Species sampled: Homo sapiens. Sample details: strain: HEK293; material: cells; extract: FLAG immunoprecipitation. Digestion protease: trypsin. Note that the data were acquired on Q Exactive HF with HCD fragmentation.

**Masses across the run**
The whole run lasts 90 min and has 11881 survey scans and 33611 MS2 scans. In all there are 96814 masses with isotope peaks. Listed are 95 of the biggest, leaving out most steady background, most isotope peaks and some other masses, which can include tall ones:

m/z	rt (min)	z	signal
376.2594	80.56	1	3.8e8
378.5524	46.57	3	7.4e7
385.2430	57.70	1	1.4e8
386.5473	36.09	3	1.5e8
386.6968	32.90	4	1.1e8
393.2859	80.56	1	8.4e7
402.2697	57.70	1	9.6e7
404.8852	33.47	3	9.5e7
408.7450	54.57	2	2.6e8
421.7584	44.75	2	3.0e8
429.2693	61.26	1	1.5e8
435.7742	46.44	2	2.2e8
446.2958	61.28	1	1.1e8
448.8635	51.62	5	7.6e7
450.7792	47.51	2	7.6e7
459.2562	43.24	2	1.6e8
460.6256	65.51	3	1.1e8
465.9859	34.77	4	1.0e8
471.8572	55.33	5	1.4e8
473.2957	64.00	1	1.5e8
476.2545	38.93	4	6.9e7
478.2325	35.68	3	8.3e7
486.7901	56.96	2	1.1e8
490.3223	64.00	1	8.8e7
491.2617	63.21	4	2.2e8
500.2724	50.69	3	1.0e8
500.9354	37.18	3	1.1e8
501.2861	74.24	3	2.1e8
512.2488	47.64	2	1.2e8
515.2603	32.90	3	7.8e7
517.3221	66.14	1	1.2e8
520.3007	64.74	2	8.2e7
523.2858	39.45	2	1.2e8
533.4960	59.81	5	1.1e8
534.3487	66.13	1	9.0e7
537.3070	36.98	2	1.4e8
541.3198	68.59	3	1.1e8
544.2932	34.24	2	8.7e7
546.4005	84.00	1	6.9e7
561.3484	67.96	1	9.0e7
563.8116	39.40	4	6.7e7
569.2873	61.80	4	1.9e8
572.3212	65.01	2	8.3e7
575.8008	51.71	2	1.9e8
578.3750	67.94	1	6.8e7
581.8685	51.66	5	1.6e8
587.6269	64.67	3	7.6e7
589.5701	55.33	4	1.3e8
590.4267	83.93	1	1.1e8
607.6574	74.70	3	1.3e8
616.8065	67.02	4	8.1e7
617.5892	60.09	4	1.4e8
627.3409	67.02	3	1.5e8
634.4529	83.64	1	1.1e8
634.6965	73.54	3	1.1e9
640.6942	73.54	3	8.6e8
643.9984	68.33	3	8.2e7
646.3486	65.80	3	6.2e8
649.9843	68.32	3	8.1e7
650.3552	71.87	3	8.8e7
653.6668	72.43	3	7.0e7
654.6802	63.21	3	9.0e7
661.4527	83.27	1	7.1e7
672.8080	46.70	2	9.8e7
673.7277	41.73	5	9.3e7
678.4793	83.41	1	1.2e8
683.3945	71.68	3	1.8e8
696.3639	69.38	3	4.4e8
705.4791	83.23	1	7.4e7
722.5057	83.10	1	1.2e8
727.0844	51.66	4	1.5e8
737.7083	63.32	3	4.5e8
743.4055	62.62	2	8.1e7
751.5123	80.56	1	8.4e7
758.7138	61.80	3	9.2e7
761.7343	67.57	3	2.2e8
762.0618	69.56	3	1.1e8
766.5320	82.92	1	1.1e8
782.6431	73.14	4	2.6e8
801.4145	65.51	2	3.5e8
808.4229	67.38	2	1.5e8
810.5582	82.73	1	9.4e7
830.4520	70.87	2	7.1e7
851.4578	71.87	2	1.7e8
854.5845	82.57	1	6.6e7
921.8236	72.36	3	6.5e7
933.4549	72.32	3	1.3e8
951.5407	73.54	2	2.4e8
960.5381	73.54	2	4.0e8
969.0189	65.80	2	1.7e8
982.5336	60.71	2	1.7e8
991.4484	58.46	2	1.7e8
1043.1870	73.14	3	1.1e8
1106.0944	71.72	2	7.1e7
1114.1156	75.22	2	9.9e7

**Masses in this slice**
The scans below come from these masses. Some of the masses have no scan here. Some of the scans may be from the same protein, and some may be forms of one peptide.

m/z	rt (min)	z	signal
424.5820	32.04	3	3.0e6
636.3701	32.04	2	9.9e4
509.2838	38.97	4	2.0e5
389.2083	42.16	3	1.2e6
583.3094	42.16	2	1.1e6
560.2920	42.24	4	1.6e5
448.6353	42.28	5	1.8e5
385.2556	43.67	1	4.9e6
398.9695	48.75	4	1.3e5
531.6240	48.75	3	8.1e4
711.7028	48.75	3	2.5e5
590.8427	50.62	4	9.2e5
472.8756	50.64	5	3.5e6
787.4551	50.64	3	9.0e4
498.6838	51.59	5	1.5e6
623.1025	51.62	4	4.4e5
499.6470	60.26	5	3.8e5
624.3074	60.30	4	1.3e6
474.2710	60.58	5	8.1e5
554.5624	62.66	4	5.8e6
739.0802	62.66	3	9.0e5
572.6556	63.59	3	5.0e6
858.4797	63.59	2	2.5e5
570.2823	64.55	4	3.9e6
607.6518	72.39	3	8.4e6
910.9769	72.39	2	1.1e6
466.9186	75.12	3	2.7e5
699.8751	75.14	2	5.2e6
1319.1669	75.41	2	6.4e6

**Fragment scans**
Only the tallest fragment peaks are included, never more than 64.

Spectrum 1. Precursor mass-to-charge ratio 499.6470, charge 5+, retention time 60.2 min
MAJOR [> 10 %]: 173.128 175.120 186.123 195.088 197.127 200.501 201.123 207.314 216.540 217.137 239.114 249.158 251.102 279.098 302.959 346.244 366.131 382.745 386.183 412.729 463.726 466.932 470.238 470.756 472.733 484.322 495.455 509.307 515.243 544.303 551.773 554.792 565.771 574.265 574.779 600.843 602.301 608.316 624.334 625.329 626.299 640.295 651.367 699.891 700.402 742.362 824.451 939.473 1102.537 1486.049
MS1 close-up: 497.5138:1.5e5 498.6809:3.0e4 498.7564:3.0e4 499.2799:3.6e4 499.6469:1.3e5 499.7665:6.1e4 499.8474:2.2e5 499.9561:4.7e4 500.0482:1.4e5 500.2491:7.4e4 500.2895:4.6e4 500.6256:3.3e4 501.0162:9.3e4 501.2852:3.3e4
Labelled peaks: y3 +AKK at 346.24, y4 +Y at 509.31, y5 +D at 624.33, y7 +SL at 824.45, y7^2+ at 412.73, y8 +D at 939.47, y8^2+ at 470.24, y9 +Y at 1102.54, y9^2+ at 551.77, y10^2+ +I at 608.32, b2 +TH at 239.11, b3 +F at 386.18, b10^2+ at 472.73, b12^2+ +FG at 574.78, b13^2+ +M at 640.30, b10-H2O^2+ at 463.73, b12-H2O^2+ at 565.77, internal YDS at 366.13
First choice: THFGGGKTTGFGMIYDSLDYAKK [confident, 99%]
Protein: Small ribosomal subunit protein eS24 (RPS24, P62847)

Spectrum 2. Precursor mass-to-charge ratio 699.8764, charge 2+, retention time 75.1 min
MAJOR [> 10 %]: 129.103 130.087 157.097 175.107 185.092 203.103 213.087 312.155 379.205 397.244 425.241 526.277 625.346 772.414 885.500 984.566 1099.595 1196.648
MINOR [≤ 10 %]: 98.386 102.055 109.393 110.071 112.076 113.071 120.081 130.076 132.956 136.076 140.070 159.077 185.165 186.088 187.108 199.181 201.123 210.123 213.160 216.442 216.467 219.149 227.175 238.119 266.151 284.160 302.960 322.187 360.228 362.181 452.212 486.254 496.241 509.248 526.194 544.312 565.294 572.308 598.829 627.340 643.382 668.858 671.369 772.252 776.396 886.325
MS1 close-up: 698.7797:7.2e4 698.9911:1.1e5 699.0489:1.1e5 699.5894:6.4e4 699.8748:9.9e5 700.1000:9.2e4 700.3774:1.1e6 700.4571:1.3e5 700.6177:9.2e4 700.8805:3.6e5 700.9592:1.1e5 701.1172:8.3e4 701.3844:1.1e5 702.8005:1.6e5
Labelled peaks: y2 +FR at 322.19, y3 +G at 379.21, y4 +F at 526.28, y5 +V at 625.35, y6 +F at 772.41, y7 +I at 885.50, y8 +V at 984.57, y9 +D at 1099.60, y10 +P at 1196.65, y10^2+ at 598.83, b2 +TT at 203.10, b6 at 627.34, y3-NH3 at 362.18, y4-NH3 at 509.25, b2-H2O at 185.09, b5-H2O at 496.24, a2 at 175.11, internal VI-CO at 185.17, internal PD at 213.09, internal VI at 213.16, internal PDV at 312.16, internal VIF at 360.23, internal PDVI at 425.24, internal PDVIF at 572.31, F immonium at 120.08
First choice: TTPDVIFVFGFR [confident, 99%]
Protein: Small ribosomal subunit protein eS24 (RPS24, P62847)

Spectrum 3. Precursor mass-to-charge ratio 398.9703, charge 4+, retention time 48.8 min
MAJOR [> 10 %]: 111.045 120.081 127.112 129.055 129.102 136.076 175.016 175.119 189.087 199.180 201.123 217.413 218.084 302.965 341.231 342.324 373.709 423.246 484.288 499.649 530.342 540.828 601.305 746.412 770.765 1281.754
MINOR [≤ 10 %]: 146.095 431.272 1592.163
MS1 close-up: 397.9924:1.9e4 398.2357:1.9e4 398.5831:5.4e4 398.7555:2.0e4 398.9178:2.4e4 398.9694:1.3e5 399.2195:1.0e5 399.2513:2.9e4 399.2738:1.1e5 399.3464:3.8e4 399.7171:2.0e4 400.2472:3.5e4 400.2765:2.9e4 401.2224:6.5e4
Labelled peaks: y3 +QRK at 431.27, y4 +V at 530.34, y6 +SE at 746.41, y6^2+ at 373.71, y7^2+ +V at 423.25, b3 +ALR at 341.23, b5 +ME at 601.31, y1-H2O at 129.10, F immonium at 120.08
First choice: ALRMEFVSEVQRK [confident, 99%]
Protein: Small ribosomal subunit protein mS26 (MRPS26, Q9BYN8)

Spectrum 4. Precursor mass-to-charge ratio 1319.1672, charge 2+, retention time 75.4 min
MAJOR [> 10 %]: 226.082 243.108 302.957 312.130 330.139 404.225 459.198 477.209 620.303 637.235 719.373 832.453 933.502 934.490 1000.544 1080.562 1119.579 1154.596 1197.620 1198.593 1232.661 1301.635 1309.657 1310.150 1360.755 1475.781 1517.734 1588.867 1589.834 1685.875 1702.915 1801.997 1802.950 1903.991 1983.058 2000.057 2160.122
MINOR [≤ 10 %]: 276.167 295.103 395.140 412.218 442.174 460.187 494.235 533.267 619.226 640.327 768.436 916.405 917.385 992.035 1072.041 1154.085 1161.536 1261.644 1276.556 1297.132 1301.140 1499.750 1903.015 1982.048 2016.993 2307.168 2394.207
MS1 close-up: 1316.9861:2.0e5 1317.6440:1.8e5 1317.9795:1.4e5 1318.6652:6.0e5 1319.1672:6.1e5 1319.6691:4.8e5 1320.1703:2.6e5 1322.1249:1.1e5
Labelled peaks: nothing assigned
First choice: no reliable match

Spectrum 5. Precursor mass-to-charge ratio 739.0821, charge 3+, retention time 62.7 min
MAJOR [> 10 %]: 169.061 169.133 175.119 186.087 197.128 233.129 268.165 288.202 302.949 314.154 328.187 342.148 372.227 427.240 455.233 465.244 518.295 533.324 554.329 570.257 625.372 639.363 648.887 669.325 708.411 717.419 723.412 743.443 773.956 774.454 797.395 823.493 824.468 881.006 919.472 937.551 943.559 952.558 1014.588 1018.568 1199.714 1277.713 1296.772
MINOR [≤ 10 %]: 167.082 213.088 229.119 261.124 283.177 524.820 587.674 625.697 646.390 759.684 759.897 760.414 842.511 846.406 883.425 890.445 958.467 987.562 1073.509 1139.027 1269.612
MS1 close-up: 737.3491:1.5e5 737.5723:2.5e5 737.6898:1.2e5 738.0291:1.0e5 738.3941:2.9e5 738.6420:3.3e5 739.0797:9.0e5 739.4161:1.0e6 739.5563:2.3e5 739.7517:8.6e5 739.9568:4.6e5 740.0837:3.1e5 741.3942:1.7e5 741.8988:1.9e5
Labelled peaks: y1 +R at 175.12, y2 +I at 288.20, y4 +TE at 518.30, y5 +K at 646.39, y6 +P at 743.44, y6^2+ at 372.23, y7 +V at 842.51, y8 +T at 943.56, y9 +A at 1014.59, y11 +GK at 1199.71, y12 +P at 1296.77, y12^2+ at 648.89, y13^2+ +H at 717.42, y14^2+ +L at 773.96, y15^2+ +V at 823.49, y16^2+ +D at 881.01, y17^2+ +I at 937.55, y17^3+ at 625.37, b3 +[-17.0265]-QMV at 342.15, b4 +I at 455.23, b5 +D at 570.26, b6 +V at 669.33, b8 +LH at 919.47, y13-H2O^2+ at 708.41, a3 at 314.15, a4 at 427.24, internal VP-CO at 169.13, internal VP at 197.13, internal ID at 229.12, internal PGK at 283.18, internal VID at 328.19, internal DVLH at 465.24, internal PGKATV at 554.33, y14^2+ 13C at 774.45
First choice: [-17.0265]-QMVIDVLHPGKATVPKTEIR [confident, 99%]
Protein: Small ribosomal subunit protein eS24 (RPS24, P62847)

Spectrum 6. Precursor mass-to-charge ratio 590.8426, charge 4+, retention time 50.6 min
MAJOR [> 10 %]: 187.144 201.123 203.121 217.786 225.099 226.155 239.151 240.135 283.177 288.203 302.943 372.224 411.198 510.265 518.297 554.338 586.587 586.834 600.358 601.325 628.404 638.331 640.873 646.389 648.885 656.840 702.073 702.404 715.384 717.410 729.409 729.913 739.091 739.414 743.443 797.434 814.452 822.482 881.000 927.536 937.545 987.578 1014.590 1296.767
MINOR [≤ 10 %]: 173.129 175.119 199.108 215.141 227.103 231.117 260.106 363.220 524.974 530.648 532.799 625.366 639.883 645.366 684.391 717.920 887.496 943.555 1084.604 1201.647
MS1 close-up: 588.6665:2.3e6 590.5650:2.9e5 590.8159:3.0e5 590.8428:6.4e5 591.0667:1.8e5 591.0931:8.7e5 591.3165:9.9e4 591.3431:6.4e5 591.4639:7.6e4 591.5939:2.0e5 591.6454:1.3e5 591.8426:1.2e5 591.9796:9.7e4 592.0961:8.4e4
Relative to scan 5, this peptide measures about 145.12 Da heavier. The peaks in common include that scan's y8, y9, y12, y12^2+, y13^2+, y16^2+, y17^2+ and y17^3+. Shifted by that mass: scan 5's b4 to 600.36 (b5 here), b5 to 715.38 (b6 here), b6 to 814.45 (b7 here).
Labelled peaks: y1 +R at 175.12, y2 +I at 288.20, y4 +TE at 518.30, y5 +K at 646.39, y6 +P at 743.44, y6^2+ at 372.22, y8 +TV at 943.56, y9 +A at 1014.59, y12 +PGK at 1296.77, y12^2+ at 648.89, y13^2+ +H at 717.41, y16^2+ +DVL at 881.00, y17^2+ +I at 937.55, y17^3+ at 625.37, y19^3+ +MV at 702.07, b5 at 600.36, b6 +D at 715.38, b7 +V at 814.45, b8 +L at 927.54, b9^2+ +H at 532.80, b20^3+ at 729.41, y6-H2O^2+ at 363.22, y12-H2O^2+ at 639.88, b2-H2O at 239.15, b2-NH3 at 240.14, b7-NH3 at 797.43, b11-NH3 at 1201.65, b11-NH3^2+ at 601.33, b20-H2O^2+ at 1084.60, precursor-NH3^4+ at 586.59, internal TV-CO at 173.13, internal TV at 201.12, internal MV-CO at 203.12, internal PK at 226.16, internal MV at 231.12, internal QM at 260.11, internal PGK at 283.18, precursor-NH3^4+ 13C at 586.83, y19^3+ 13C at 702.40
First choice: KQMVIDVLHPGKATVPKTEIR [confident, 99%]
Protein: Small ribosomal subunit protein eS24 (RPS24, P62847)
Likely also present: SHSVVQQPESPVYVGHPVSVVK (4+, m/z 590.57): b2 at 225.10, b4 at 411.20, b5 at 510.27, y6 at 628.40, y8 at 822.48

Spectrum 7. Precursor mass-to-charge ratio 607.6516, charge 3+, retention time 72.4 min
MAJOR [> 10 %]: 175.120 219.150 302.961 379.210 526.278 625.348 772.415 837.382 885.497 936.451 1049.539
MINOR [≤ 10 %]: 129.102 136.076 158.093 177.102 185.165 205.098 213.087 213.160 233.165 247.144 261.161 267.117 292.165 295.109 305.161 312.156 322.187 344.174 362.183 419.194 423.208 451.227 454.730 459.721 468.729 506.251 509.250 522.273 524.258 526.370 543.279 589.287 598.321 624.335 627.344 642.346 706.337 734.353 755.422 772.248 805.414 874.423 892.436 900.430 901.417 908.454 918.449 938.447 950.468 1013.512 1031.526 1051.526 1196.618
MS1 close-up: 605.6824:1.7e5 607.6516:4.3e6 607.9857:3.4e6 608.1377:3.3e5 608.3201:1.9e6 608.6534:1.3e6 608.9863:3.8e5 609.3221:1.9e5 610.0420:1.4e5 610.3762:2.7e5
Relative to scan 2, this peptide measures about 422.19 Da heavier. The peaks in common include scan 2's y2, y3, y4, y5, y6 and y7. Shifted by that mass: that scan's b6 to 1049.54 (b9 here).
Labelled peaks: y1 +R at 175.12, y2 +F at 322.19, y3 +G at 379.21, y4 +F at 526.28, y5 +V at 625.35, y6 +F at 772.42, y7 +I at 885.50, b2 +MY at 295.11, b3 +K at 423.21, b4 +T at 524.26, b7 +TPD at 837.38, b7^2+ at 419.19, b8 +V at 936.45, b8^2+ at 468.73, b9 +I at 1049.54, y1-NH3 at 158.09, y2-NH3 at 305.16, y3-NH3 at 362.18, y4-NH3 at 509.25, b4-H2O at 506.25, b8-H2O at 918.45, b8-H2O^2+ at 459.72, b9-H2O at 1031.53, a2 at 267.12, a8 at 908.45, internal FG-CO at 177.10, internal VI-CO at 185.17, internal FG at 205.10, internal PD at 213.09, internal VI at 213.16, internal FV-CO at 219.15, internal IF-CO at 233.17, internal FV at 247.14, internal IF at 261.16, internal YK at 292.17, internal PDV at 312.16, Y immonium at 136.08
First choice: MYKTTPDVIFVFGFR [confident, 99%]
Protein: Small ribosomal subunit protein eS24 (RPS24, P62847)

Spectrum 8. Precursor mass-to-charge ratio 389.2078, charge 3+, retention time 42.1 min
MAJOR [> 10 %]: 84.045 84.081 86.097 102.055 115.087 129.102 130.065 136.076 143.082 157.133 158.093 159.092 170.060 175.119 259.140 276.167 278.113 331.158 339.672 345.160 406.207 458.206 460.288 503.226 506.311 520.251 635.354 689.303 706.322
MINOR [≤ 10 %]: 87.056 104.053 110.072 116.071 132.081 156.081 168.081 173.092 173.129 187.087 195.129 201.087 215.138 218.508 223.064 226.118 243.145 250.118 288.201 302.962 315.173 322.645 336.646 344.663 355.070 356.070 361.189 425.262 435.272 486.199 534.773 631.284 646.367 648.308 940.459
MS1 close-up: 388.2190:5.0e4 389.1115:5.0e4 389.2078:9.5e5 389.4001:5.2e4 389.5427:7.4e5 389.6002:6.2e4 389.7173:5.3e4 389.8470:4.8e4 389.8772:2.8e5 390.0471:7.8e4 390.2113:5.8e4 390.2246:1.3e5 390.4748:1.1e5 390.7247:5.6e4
Labelled peaks: y1 +R at 175.12, y2 +T at 276.17, y3^2+ +I at 195.13, y4 +A at 460.29, y5 +W at 646.37, b2 +KN at 243.15, b3 +Y at 406.21, b4 +N at 520.25, y1-NH3 at 158.09, y2-NH3 at 259.14, y5-NH3^2+ at 315.17, b2-NH3 at 226.12, b4-NH3 at 503.23, b5-NH3 at 689.30, b5-H2O^2+ at 344.66, internal IT at 215.14, internal NY-CO at 250.12, internal NY at 278.11, K-NH3 immonium at 84.08, L/I immonium at 86.10, N immonium at 87.06, Y immonium at 136.08, W immonium at 159.09
First choice: KNYNWAITR [confident, 99%]
Protein: Small ribosomal subunit protein mS26 (MRPS26, Q9BYN8)

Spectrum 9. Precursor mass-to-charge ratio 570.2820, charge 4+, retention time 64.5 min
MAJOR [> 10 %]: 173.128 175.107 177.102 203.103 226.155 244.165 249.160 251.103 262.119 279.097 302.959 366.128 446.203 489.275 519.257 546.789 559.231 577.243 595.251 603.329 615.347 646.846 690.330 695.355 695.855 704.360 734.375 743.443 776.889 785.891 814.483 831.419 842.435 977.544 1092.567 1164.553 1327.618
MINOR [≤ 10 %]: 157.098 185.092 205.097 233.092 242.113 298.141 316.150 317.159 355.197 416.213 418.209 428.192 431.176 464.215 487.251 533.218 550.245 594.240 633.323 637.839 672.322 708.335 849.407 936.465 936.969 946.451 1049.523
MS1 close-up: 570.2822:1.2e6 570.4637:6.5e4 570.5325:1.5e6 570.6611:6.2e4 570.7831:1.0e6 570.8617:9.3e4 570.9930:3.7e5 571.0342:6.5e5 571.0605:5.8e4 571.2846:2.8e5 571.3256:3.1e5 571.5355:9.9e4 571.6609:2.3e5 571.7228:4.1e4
Labelled peaks: y2 +PK at 244.17, y4 +NE at 487.25, y5 +K at 615.35, y6 +K at 743.44, y7 +A at 814.48, y8 +Y at 977.54, y8^2+ at 489.28, y9 +D at 1092.57, y9^2+ at 546.79, y10^2+ +L at 603.33, y11^2+ +S at 646.85, y12^2+ +D at 704.36, y13^2+ +Y at 785.89, y14^2+ +I at 842.44, y16^2+ +GM at 936.47, b2 +TT at 203.10, b5 +GFG at 464.22, b6 +M at 595.25, b7 +I at 708.34, y2-H2O at 226.16, y3-H2O at 355.20, y11-H2O^2+ at 637.84, y12-H2O^2+ at 695.36, y13-H2O^2+ at 776.89, b2-H2O at 185.09, b3-H2O at 242.11, b5-H2O at 446.20, b6-H2O at 577.24, b7-H2O at 690.33, a2 at 175.11, internal GF-CO at 177.10, internal GF at 205.10, internal YD-CO at 251.10, internal GFG at 262.12, internal YD at 279.10, internal DSL-H2O at 298.14, internal DSL at 316.15, internal YDS at 366.13, internal DSLD at 431.18, y12-H2O^2+ 13C at 695.86, y16^2+ 13C at 936.97
First choice: TTGFGMIYDSLDYAKKNEPK [confident, 99%]
Protein: Small ribosomal subunit protein eS24 (RPS24, P62847)

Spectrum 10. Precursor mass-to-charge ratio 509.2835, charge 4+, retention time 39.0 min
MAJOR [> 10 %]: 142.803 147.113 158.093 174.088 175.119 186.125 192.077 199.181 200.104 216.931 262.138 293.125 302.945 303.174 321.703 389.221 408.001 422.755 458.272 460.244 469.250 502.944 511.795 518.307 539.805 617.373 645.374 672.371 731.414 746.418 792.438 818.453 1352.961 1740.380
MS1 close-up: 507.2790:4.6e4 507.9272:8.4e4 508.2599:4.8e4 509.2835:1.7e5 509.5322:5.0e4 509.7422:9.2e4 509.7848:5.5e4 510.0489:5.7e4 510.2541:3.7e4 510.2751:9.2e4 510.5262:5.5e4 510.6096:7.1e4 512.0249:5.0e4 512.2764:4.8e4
Labelled peaks: y1 +R at 175.12, y4 +SQK at 518.31, y5 +V at 617.37, y6 +N at 731.41, y7^2+ +I at 422.76, y8^2+ +A at 458.27, y9^2+ +Y at 539.81, y14^3+ at 502.94, b2 +GK at 186.13, b7 at 672.37, y1-NH3 at 158.09
First choice: GKKVDGSVNAYAINVSQKR [confident, 99%]
Protein: U4/U6.U5 small nuclear ribonucleoprotein 27 kDa protein (SNRNP27, Q8WVK2)

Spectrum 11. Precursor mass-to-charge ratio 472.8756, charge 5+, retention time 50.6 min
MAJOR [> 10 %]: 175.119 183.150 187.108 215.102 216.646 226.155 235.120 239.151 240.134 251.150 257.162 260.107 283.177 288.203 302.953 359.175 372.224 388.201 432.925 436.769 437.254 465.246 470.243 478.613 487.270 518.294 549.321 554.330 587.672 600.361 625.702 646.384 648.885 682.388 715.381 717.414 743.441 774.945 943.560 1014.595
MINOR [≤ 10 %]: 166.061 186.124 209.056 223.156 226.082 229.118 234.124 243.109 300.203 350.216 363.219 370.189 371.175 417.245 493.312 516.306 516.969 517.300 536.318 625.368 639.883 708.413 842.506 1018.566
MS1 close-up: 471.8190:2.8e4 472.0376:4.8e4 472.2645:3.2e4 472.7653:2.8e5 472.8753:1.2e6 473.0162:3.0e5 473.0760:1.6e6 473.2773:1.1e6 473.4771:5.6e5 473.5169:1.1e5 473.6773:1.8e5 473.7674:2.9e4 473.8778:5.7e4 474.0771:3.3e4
The same neutral mass as scan 6, in a different charge state and at about the same time. The peaks in common include that scan's y5, y6, y6^2+, y8, y9, y12^2+, y13^2+ and y17^3+.
Labelled peaks: y1 +R at 175.12, y2 +I at 288.20, y3 +E at 417.25, y4 +T at 518.29, y5 +K at 646.38, y6 +P at 743.44, y6^2+ at 372.22, y7 +V at 842.51, y8 +T at 943.56, y9 +A at 1014.60, y12^2+ +PGK at 648.89, y12^3+ at 432.93, y13^2+ +H at 717.41, y13^3+ at 478.61, y14^3+ +L at 516.31, y16^3+ +DV at 587.67, y17^3+ +I at 625.37, b2 +KQ at 257.16, b3 +M at 388.20, b4 +V at 487.27, b6 +ID at 715.38, y6-H2O^2+ at 363.22, y12-H2O^2+ at 639.88, y13-H2O^2+ at 708.41, b2-H2O at 239.15, b2-NH3 at 240.13, b3-H2O at 370.19, b3-NH3 at 371.18, b4-NH3 at 470.24, internal GK at 186.12, internal DV-CO at 187.11, internal DV at 215.10, internal LH-CO at 223.16, internal PK at 226.16, internal ID at 229.12, internal HP at 235.12, internal LH at 251.15, internal QM at 260.11, internal PGK at 283.18, internal VLH at 350.22, internal QMV at 359.18, internal DVLH at 465.25, internal PGKATV at 554.33, y17^3+ 13C at 625.70
First choice: KQMVIDVLHPGKATVPKTEIR [confident, 99%]
Protein: Small ribosomal subunit protein eS24 (RPS24, P62847)

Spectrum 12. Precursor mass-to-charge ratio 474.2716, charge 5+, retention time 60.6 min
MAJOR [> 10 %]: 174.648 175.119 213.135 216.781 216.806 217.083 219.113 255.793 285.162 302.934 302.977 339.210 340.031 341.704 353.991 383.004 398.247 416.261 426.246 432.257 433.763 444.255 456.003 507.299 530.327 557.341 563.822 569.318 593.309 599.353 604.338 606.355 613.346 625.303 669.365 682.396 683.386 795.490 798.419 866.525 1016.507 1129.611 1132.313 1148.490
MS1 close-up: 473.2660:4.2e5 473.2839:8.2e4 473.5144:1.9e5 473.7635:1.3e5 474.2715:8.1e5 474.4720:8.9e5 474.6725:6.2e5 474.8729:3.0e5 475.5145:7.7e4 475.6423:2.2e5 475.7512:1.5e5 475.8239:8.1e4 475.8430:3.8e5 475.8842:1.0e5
Labelled peaks: y1 +R at 175.12, y3 +KE at 432.26, y4 +H at 569.32, y4^2+ at 285.16, y5 +I at 682.40, y5^2+ at 341.70, y6 +L at 795.49, y6^2+ at 398.25, y7 +A at 866.53, y7^2+ at 433.76, y8^2+ +F at 507.30, y15^3+ at 604.34, b4 at 444.26, b5 +I at 557.34, b10^2+ at 563.82, b11^2+ +V at 613.35, b3-H2O at 339.21, b4-H2O at 426.25, b12-NH3^2+ at 669.37, a4 at 416.26, internal FA at 219.11
First choice: RVTSIADRLNVEFALIHKER [confident, 99%]
Protein: Ribose-phosphate pyrophosphokinase 2 (PRPS2, P11908)

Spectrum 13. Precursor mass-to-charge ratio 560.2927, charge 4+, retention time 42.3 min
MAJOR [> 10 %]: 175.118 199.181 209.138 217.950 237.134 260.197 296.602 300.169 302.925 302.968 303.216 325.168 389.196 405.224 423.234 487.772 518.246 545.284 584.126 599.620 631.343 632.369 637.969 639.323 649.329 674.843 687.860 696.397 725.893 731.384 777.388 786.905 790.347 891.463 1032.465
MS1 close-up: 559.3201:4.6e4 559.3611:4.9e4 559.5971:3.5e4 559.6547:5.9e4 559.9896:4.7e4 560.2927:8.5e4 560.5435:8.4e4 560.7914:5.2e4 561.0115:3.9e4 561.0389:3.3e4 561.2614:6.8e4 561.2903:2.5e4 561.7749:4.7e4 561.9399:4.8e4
Labelled peaks: y1 +R at 175.12, y2 +K at 303.22, y7^2+ at 487.77, y8^2+ +D at 545.28, y10^2+ +TS at 639.32, y11^2+ +A at 674.84, y12^2+ +I at 731.38, b2 +HV at 237.13, b4 +VS at 423.23, b6 +PE at 649.33, b6^2+ at 325.17, b7 +Q at 777.39, b7^2+ at 389.20, y13-NH3^2+ at 786.91, b4-H2O at 405.22, b13-H2O^2+ at 687.86, a2 at 209.14
First choice: HVVSPEQIATSDKMQHFKR [confident, 99%]
Protein: Zinc finger protein 644 (ZNF644, Q9H582)

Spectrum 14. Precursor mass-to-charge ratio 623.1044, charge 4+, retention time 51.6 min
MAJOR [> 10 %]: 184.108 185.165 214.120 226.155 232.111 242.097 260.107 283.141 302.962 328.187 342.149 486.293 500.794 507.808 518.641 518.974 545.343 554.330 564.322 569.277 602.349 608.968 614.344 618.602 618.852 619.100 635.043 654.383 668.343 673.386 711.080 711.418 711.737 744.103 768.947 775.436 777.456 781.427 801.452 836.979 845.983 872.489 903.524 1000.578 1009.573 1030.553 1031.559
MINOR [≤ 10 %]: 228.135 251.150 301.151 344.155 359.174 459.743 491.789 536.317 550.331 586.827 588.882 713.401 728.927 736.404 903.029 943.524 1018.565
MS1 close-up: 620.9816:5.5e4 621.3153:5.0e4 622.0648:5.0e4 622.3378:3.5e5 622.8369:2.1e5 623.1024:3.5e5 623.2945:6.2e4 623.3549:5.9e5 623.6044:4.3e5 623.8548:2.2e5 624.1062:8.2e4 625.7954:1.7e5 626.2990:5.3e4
Labelled peaks: y4 at 545.34, y6 +TE at 775.44, y7 +K at 903.52, y8 +P at 1000.58, y8^2+ at 500.79, y9^2+ +V at 550.33, y13^2+ at 728.93, y13^3+ at 486.29, y14^2+ +P at 777.46, y14^3+ at 518.64, y15^2+ +H at 845.98, y15^3+ at 564.32, y17^3+ +VL at 635.04, y18^2+ +D at 1009.57, y18^3+ at 673.39, y19^3+ +I at 711.08, y20^3+ +V at 744.10, b2 +QM at 260.11, b3 +V at 359.17, y8-H2O^2+ at 491.79, y14-NH3^2+ at 768.95, y15-H2O^2+ at 836.98, b2-H2O at 242.10, b3-NH3 at 342.15, b5-H2O at 569.28, b6-H2O at 668.34, b7-H2O at 781.43, b8-H2O^2+ at 459.74, b14-H2O^2+ at 736.40, a2 at 232.11, precursor-H2O^4+ at 618.60, precursor-NH3^4+ at 618.85, internal PK at 226.16, internal LH at 251.15, internal VID at 328.19, internal PGKATV at 554.33, y14^3+ 13C at 518.97, precursor-NH3^4+ 13C at 619.10, y19^3+ 13C at 711.42
First choice: QMVIDVLHPGKATVPKTEIREK [confident, 99%]
Protein: Small ribosomal subunit protein eS24 (RPS24, P62847)

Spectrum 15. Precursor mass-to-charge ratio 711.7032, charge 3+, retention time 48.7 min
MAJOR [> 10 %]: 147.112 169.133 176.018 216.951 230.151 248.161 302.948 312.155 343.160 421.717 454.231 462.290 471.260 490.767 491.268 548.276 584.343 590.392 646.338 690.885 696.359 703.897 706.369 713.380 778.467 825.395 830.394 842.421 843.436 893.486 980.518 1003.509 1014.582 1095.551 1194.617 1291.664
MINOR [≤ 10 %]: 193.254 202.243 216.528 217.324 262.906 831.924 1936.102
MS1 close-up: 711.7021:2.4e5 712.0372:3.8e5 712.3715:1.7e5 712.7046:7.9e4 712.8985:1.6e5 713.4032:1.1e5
Labelled peaks: y1 +K at 147.11, y2 +T at 248.16, y4 +TL at 462.29, y5 +K at 590.39, y7 +ST at 778.47, y8 +D at 893.49, y9 +S at 980.52, y9^2+ at 490.77, y10 +D at 1095.55, y10^2+ at 548.28, y11 +V at 1194.62, y12 +P at 1291.66, y12^2+ at 646.34, y15^2+ +LEE at 831.92, b4 at 471.26, b5 +L at 584.34, b6 +E at 713.38, b7 +E at 842.42, b7^2+ at 421.72, y2-H2O at 230.15, b4-NH3 at 454.23, b6-NH3 at 696.36, b7-NH3 at 825.40, internal PVD at 312.16, internal NDI at 343.16, y9^2+ 13C at 491.27
First choice: KNDILEEPVDSDSTKTLTK [confident, 99%]
Protein: Zinc finger protein 644 (ZNF644, Q9H582)

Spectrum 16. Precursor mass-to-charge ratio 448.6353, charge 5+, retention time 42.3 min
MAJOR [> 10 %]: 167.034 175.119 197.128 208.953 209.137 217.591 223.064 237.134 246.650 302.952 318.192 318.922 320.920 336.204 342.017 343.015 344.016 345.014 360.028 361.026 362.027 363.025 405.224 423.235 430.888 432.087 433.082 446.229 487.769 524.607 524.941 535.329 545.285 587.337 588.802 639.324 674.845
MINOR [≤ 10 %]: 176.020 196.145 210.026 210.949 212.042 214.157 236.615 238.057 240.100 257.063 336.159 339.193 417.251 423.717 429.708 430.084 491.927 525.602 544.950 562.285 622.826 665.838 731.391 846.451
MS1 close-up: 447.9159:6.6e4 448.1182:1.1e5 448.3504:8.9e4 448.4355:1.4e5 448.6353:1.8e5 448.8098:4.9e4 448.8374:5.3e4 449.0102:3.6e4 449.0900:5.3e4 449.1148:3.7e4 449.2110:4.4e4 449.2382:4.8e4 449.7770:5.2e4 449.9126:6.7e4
Labelled peaks: y1 +R at 175.12, y4 +HFK at 587.34, y6 +MQ at 846.45, y7^2+ +K at 487.77, y8^2+ +D at 545.29, y9^2+ +S at 588.80, y10^2+ +T at 639.32, y11^2+ +A at 674.85, y12^2+ +I at 731.39, b2 +HV at 237.13, b3 +V at 336.20, b4 +S at 423.24, y11-H2O^2+ at 665.84, b3-H2O at 318.19, b4-H2O at 405.22, a2 at 209.14
First choice: HVVSPEQIATSDKMQHFKR at M+1 [confident, 99%]
Protein: Zinc finger protein 644 (ZNF644, Q9H582)

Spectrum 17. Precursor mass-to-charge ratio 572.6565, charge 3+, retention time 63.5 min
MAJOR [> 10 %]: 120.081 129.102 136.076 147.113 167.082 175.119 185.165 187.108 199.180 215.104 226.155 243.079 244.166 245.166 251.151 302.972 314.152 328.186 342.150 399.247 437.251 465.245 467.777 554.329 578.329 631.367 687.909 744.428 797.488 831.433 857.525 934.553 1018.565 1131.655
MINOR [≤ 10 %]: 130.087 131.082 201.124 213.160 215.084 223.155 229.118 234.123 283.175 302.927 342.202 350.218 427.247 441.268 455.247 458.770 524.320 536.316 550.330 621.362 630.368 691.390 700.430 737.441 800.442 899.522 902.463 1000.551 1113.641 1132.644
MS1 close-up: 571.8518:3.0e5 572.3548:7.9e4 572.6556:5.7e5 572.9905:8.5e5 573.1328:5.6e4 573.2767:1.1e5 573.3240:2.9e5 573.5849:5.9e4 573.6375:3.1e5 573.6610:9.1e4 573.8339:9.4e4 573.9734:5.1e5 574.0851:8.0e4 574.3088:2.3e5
Against scan 5, the neutral mass is about 499.28 Da lighter. The peaks in common include scan 5's b3. Shifted by that mass, divided by the ion's charge: scan 5's y5 to 147.11 (y1 here), y6 to 244.17 (y2 here), y11 to 700.43 (y7 here), y12 to 797.49 (y8 here), y12^2+ to 399.25 (y8^2+ here).
Labelled peaks: y1 +K at 147.11, y2 +P at 244.17, y7 at 700.43, y8 +P at 797.49, y8^2+ at 399.25, y9 +H at 934.55, y9^2+ at 467.78, y10^2+ +L at 524.32, y12^2+ +DV at 631.37, y13^2+ +I at 687.91, y14^2+ +V at 737.44, b2 +[-17.0265]-QM at 243.08, b3 +V at 342.15, y1-H2O at 129.10, y1-NH3 at 130.09, y2-H2O at 226.16, y9-H2O^2+ at 458.77, a2 at 215.08, a3 at 314.15, internal VI-CO at 185.17, internal DV-CO at 187.11, internal TV at 201.12, internal VI at 213.16, internal DV at 215.10, internal LH-CO at 223.16, internal ID at 229.12, internal LH at 251.15, internal PGK at 283.18, internal VID at 328.19, internal VLH at 350.22, internal IDVL at 441.27, internal DVLH at 465.25, internal PGKATV at 554.33, y2 13C at 245.17
First choice: [-17.0265]-QMVIDVLHPGKATVPK [confident, 99%]
Protein: Small ribosomal subunit protein eS24 (RPS24, P62847)

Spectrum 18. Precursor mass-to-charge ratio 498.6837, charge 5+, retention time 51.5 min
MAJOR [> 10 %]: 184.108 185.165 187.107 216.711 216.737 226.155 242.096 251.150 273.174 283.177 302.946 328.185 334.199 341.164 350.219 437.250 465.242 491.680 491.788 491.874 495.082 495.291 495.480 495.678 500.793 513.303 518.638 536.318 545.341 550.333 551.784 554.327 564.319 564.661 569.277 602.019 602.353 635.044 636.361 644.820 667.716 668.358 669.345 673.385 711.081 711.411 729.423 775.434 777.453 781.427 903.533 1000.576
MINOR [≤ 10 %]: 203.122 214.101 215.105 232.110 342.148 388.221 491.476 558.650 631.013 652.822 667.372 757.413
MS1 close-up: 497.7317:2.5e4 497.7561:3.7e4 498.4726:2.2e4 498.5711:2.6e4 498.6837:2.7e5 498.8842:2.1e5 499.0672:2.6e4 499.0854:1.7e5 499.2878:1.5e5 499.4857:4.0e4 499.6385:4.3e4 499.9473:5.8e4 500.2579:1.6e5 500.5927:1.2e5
The same neutral mass as scan 14, in a different charge state and at about the same time. The peaks in common include scan 14's y8^2+, y9^2+, y14^2+, y14^3+, y15^3+, y17^3+, y18^3+ and y19^3+.
Labelled peaks: y4 at 545.34, y4^2+ at 273.17, y6 +TE at 775.43, y6^2+ at 388.22, y7 +K at 903.53, y8 +P at 1000.58, y8^2+ at 500.79, y8^3+ at 334.20, y9^2+ +V at 550.33, y11^2+ +AT at 636.36, y14^2+ +PGK at 777.45, y14^3+ at 518.64, y15^3+ +H at 564.32, y16^3+ +L at 602.02, y17^3+ +V at 635.04, y18^3+ +D at 673.39, y19^3+ +I at 711.08, y6-H2O at 757.41, y8-H2O^2+ at 491.79, b2-H2O at 242.10, b3-H2O at 341.16, b3-NH3 at 342.15, b5-H2O at 569.28, b7-H2O at 781.43, a2 at 232.11, precursor-H2O^5+ at 495.08, internal PK at 226.16, internal LH at 251.15, internal PGK at 283.18, internal VID at 328.19, internal VLH at 350.22, internal PGKATV at 554.33, y16^3+ 13C at 602.35, y19^3+ 13C at 711.41
First choice: QMVIDVLHPGKATVPKTEIREK [confident, 99%]
Protein: Small ribosomal subunit protein eS24 (RPS24, P62847)

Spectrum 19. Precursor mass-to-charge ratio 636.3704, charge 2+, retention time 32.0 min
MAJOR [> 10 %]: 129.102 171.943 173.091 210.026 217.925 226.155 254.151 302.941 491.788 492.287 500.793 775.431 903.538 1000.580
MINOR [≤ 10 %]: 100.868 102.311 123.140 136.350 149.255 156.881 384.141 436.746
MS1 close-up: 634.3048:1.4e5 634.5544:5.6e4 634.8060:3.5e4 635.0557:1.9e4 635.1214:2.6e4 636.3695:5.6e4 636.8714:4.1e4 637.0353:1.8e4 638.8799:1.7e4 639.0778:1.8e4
Compared with scan 18, this peptide measures about 1217.66 Da lighter. Shared peaks include that scan's y6, y8 and y8^2+.
Labelled peaks: y6 at 775.43, y8 +PK at 1000.58, y8^2+ at 500.79, b2 +AT at 173.09, y1-H2O at 129.10, y8-H2O^2+ at 491.79, b3-H2O at 254.15, internal PK at 226.16, y8-H2O^2+ 13C at 492.29
First choice: ATVPKTEIREK [fairly confident, 90%]
Protein: Small ribosomal subunit protein eS24 (RPS24, P62847)

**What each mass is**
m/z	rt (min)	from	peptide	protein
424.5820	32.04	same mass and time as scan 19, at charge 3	ATVPKTEIREK	RPS24
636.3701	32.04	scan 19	ATVPKTEIREK	RPS24
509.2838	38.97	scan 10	GKKVDGSVNAYAINVSQKR	SNRNP27
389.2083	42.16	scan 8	KNYNWAITR	MRPS26
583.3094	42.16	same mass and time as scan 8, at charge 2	KNYNWAITR	MRPS26
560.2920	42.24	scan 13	HVVSPEQIATSDKMQHFKR	ZNF644
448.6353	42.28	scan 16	HVVSPEQIATSDKMQHFKR at M+1	ZNF644
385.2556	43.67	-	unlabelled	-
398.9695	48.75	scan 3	ALRMEFVSEVQRK	MRPS26
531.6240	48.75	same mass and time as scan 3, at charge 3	ALRMEFVSEVQRK	MRPS26
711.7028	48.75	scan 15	KNDILEEPVDSDSTKTLTK	ZNF644
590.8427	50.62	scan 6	KQMVIDVLHPGKATVPKTEIR	RPS24
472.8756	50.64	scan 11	KQMVIDVLHPGKATVPKTEIR	RPS24
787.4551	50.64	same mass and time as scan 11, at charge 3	KQMVIDVLHPGKATVPKTEIR	RPS24
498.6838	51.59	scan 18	QMVIDVLHPGKATVPKTEIREK	RPS24
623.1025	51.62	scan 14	QMVIDVLHPGKATVPKTEIREK	RPS24
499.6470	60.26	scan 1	THFGGGKTTGFGMIYDSLDYAKK	RPS24
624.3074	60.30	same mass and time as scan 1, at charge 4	THFGGGKTTGFGMIYDSLDYAKK	RPS24
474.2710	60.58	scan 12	RVTSIADRLNVEFALIHKER	PRPS2
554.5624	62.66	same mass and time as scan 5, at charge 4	[-17.0265]-QMVIDVLHPGKATVPKTEIR	RPS24
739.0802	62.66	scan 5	[-17.0265]-QMVIDVLHPGKATVPKTEIR	RPS24
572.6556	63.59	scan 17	[-17.0265]-QMVIDVLHPGKATVPK	RPS24
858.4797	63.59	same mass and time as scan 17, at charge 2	[-17.0265]-QMVIDVLHPGKATVPK	RPS24
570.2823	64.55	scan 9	TTGFGMIYDSLDYAKKNEPK	RPS24
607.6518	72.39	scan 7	MYKTTPDVIFVFGFR	RPS24
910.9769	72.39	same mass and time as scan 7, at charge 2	MYKTTPDVIFVFGFR	RPS24
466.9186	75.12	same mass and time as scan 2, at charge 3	TTPDVIFVFGFR	RPS24
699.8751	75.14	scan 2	TTPDVIFVFGFR	RPS24
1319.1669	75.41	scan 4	unlabelled	-

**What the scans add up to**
- Scans 1, 2, 5, 6, 7, 9, 11, 14, 17, 18 and 19: 9 peptides of Small ribosomal subunit protein eS24 (RPS24, P62847). These scans cover residues 21-43 and 47-88 of its 133 residues.
- Scans 3 and 8: 2 peptides of Small ribosomal subunit protein mS26 (MRPS26, Q9BYN8). These scans cover residues 69-81 and 185-193 of its 205 residues.
- Scans 13, 15 and 16: 2 peptides of Zinc finger protein 644 (ZNF644, Q9H582). These scans cover residues 627-645 and 997-1015 of its 1327 residues.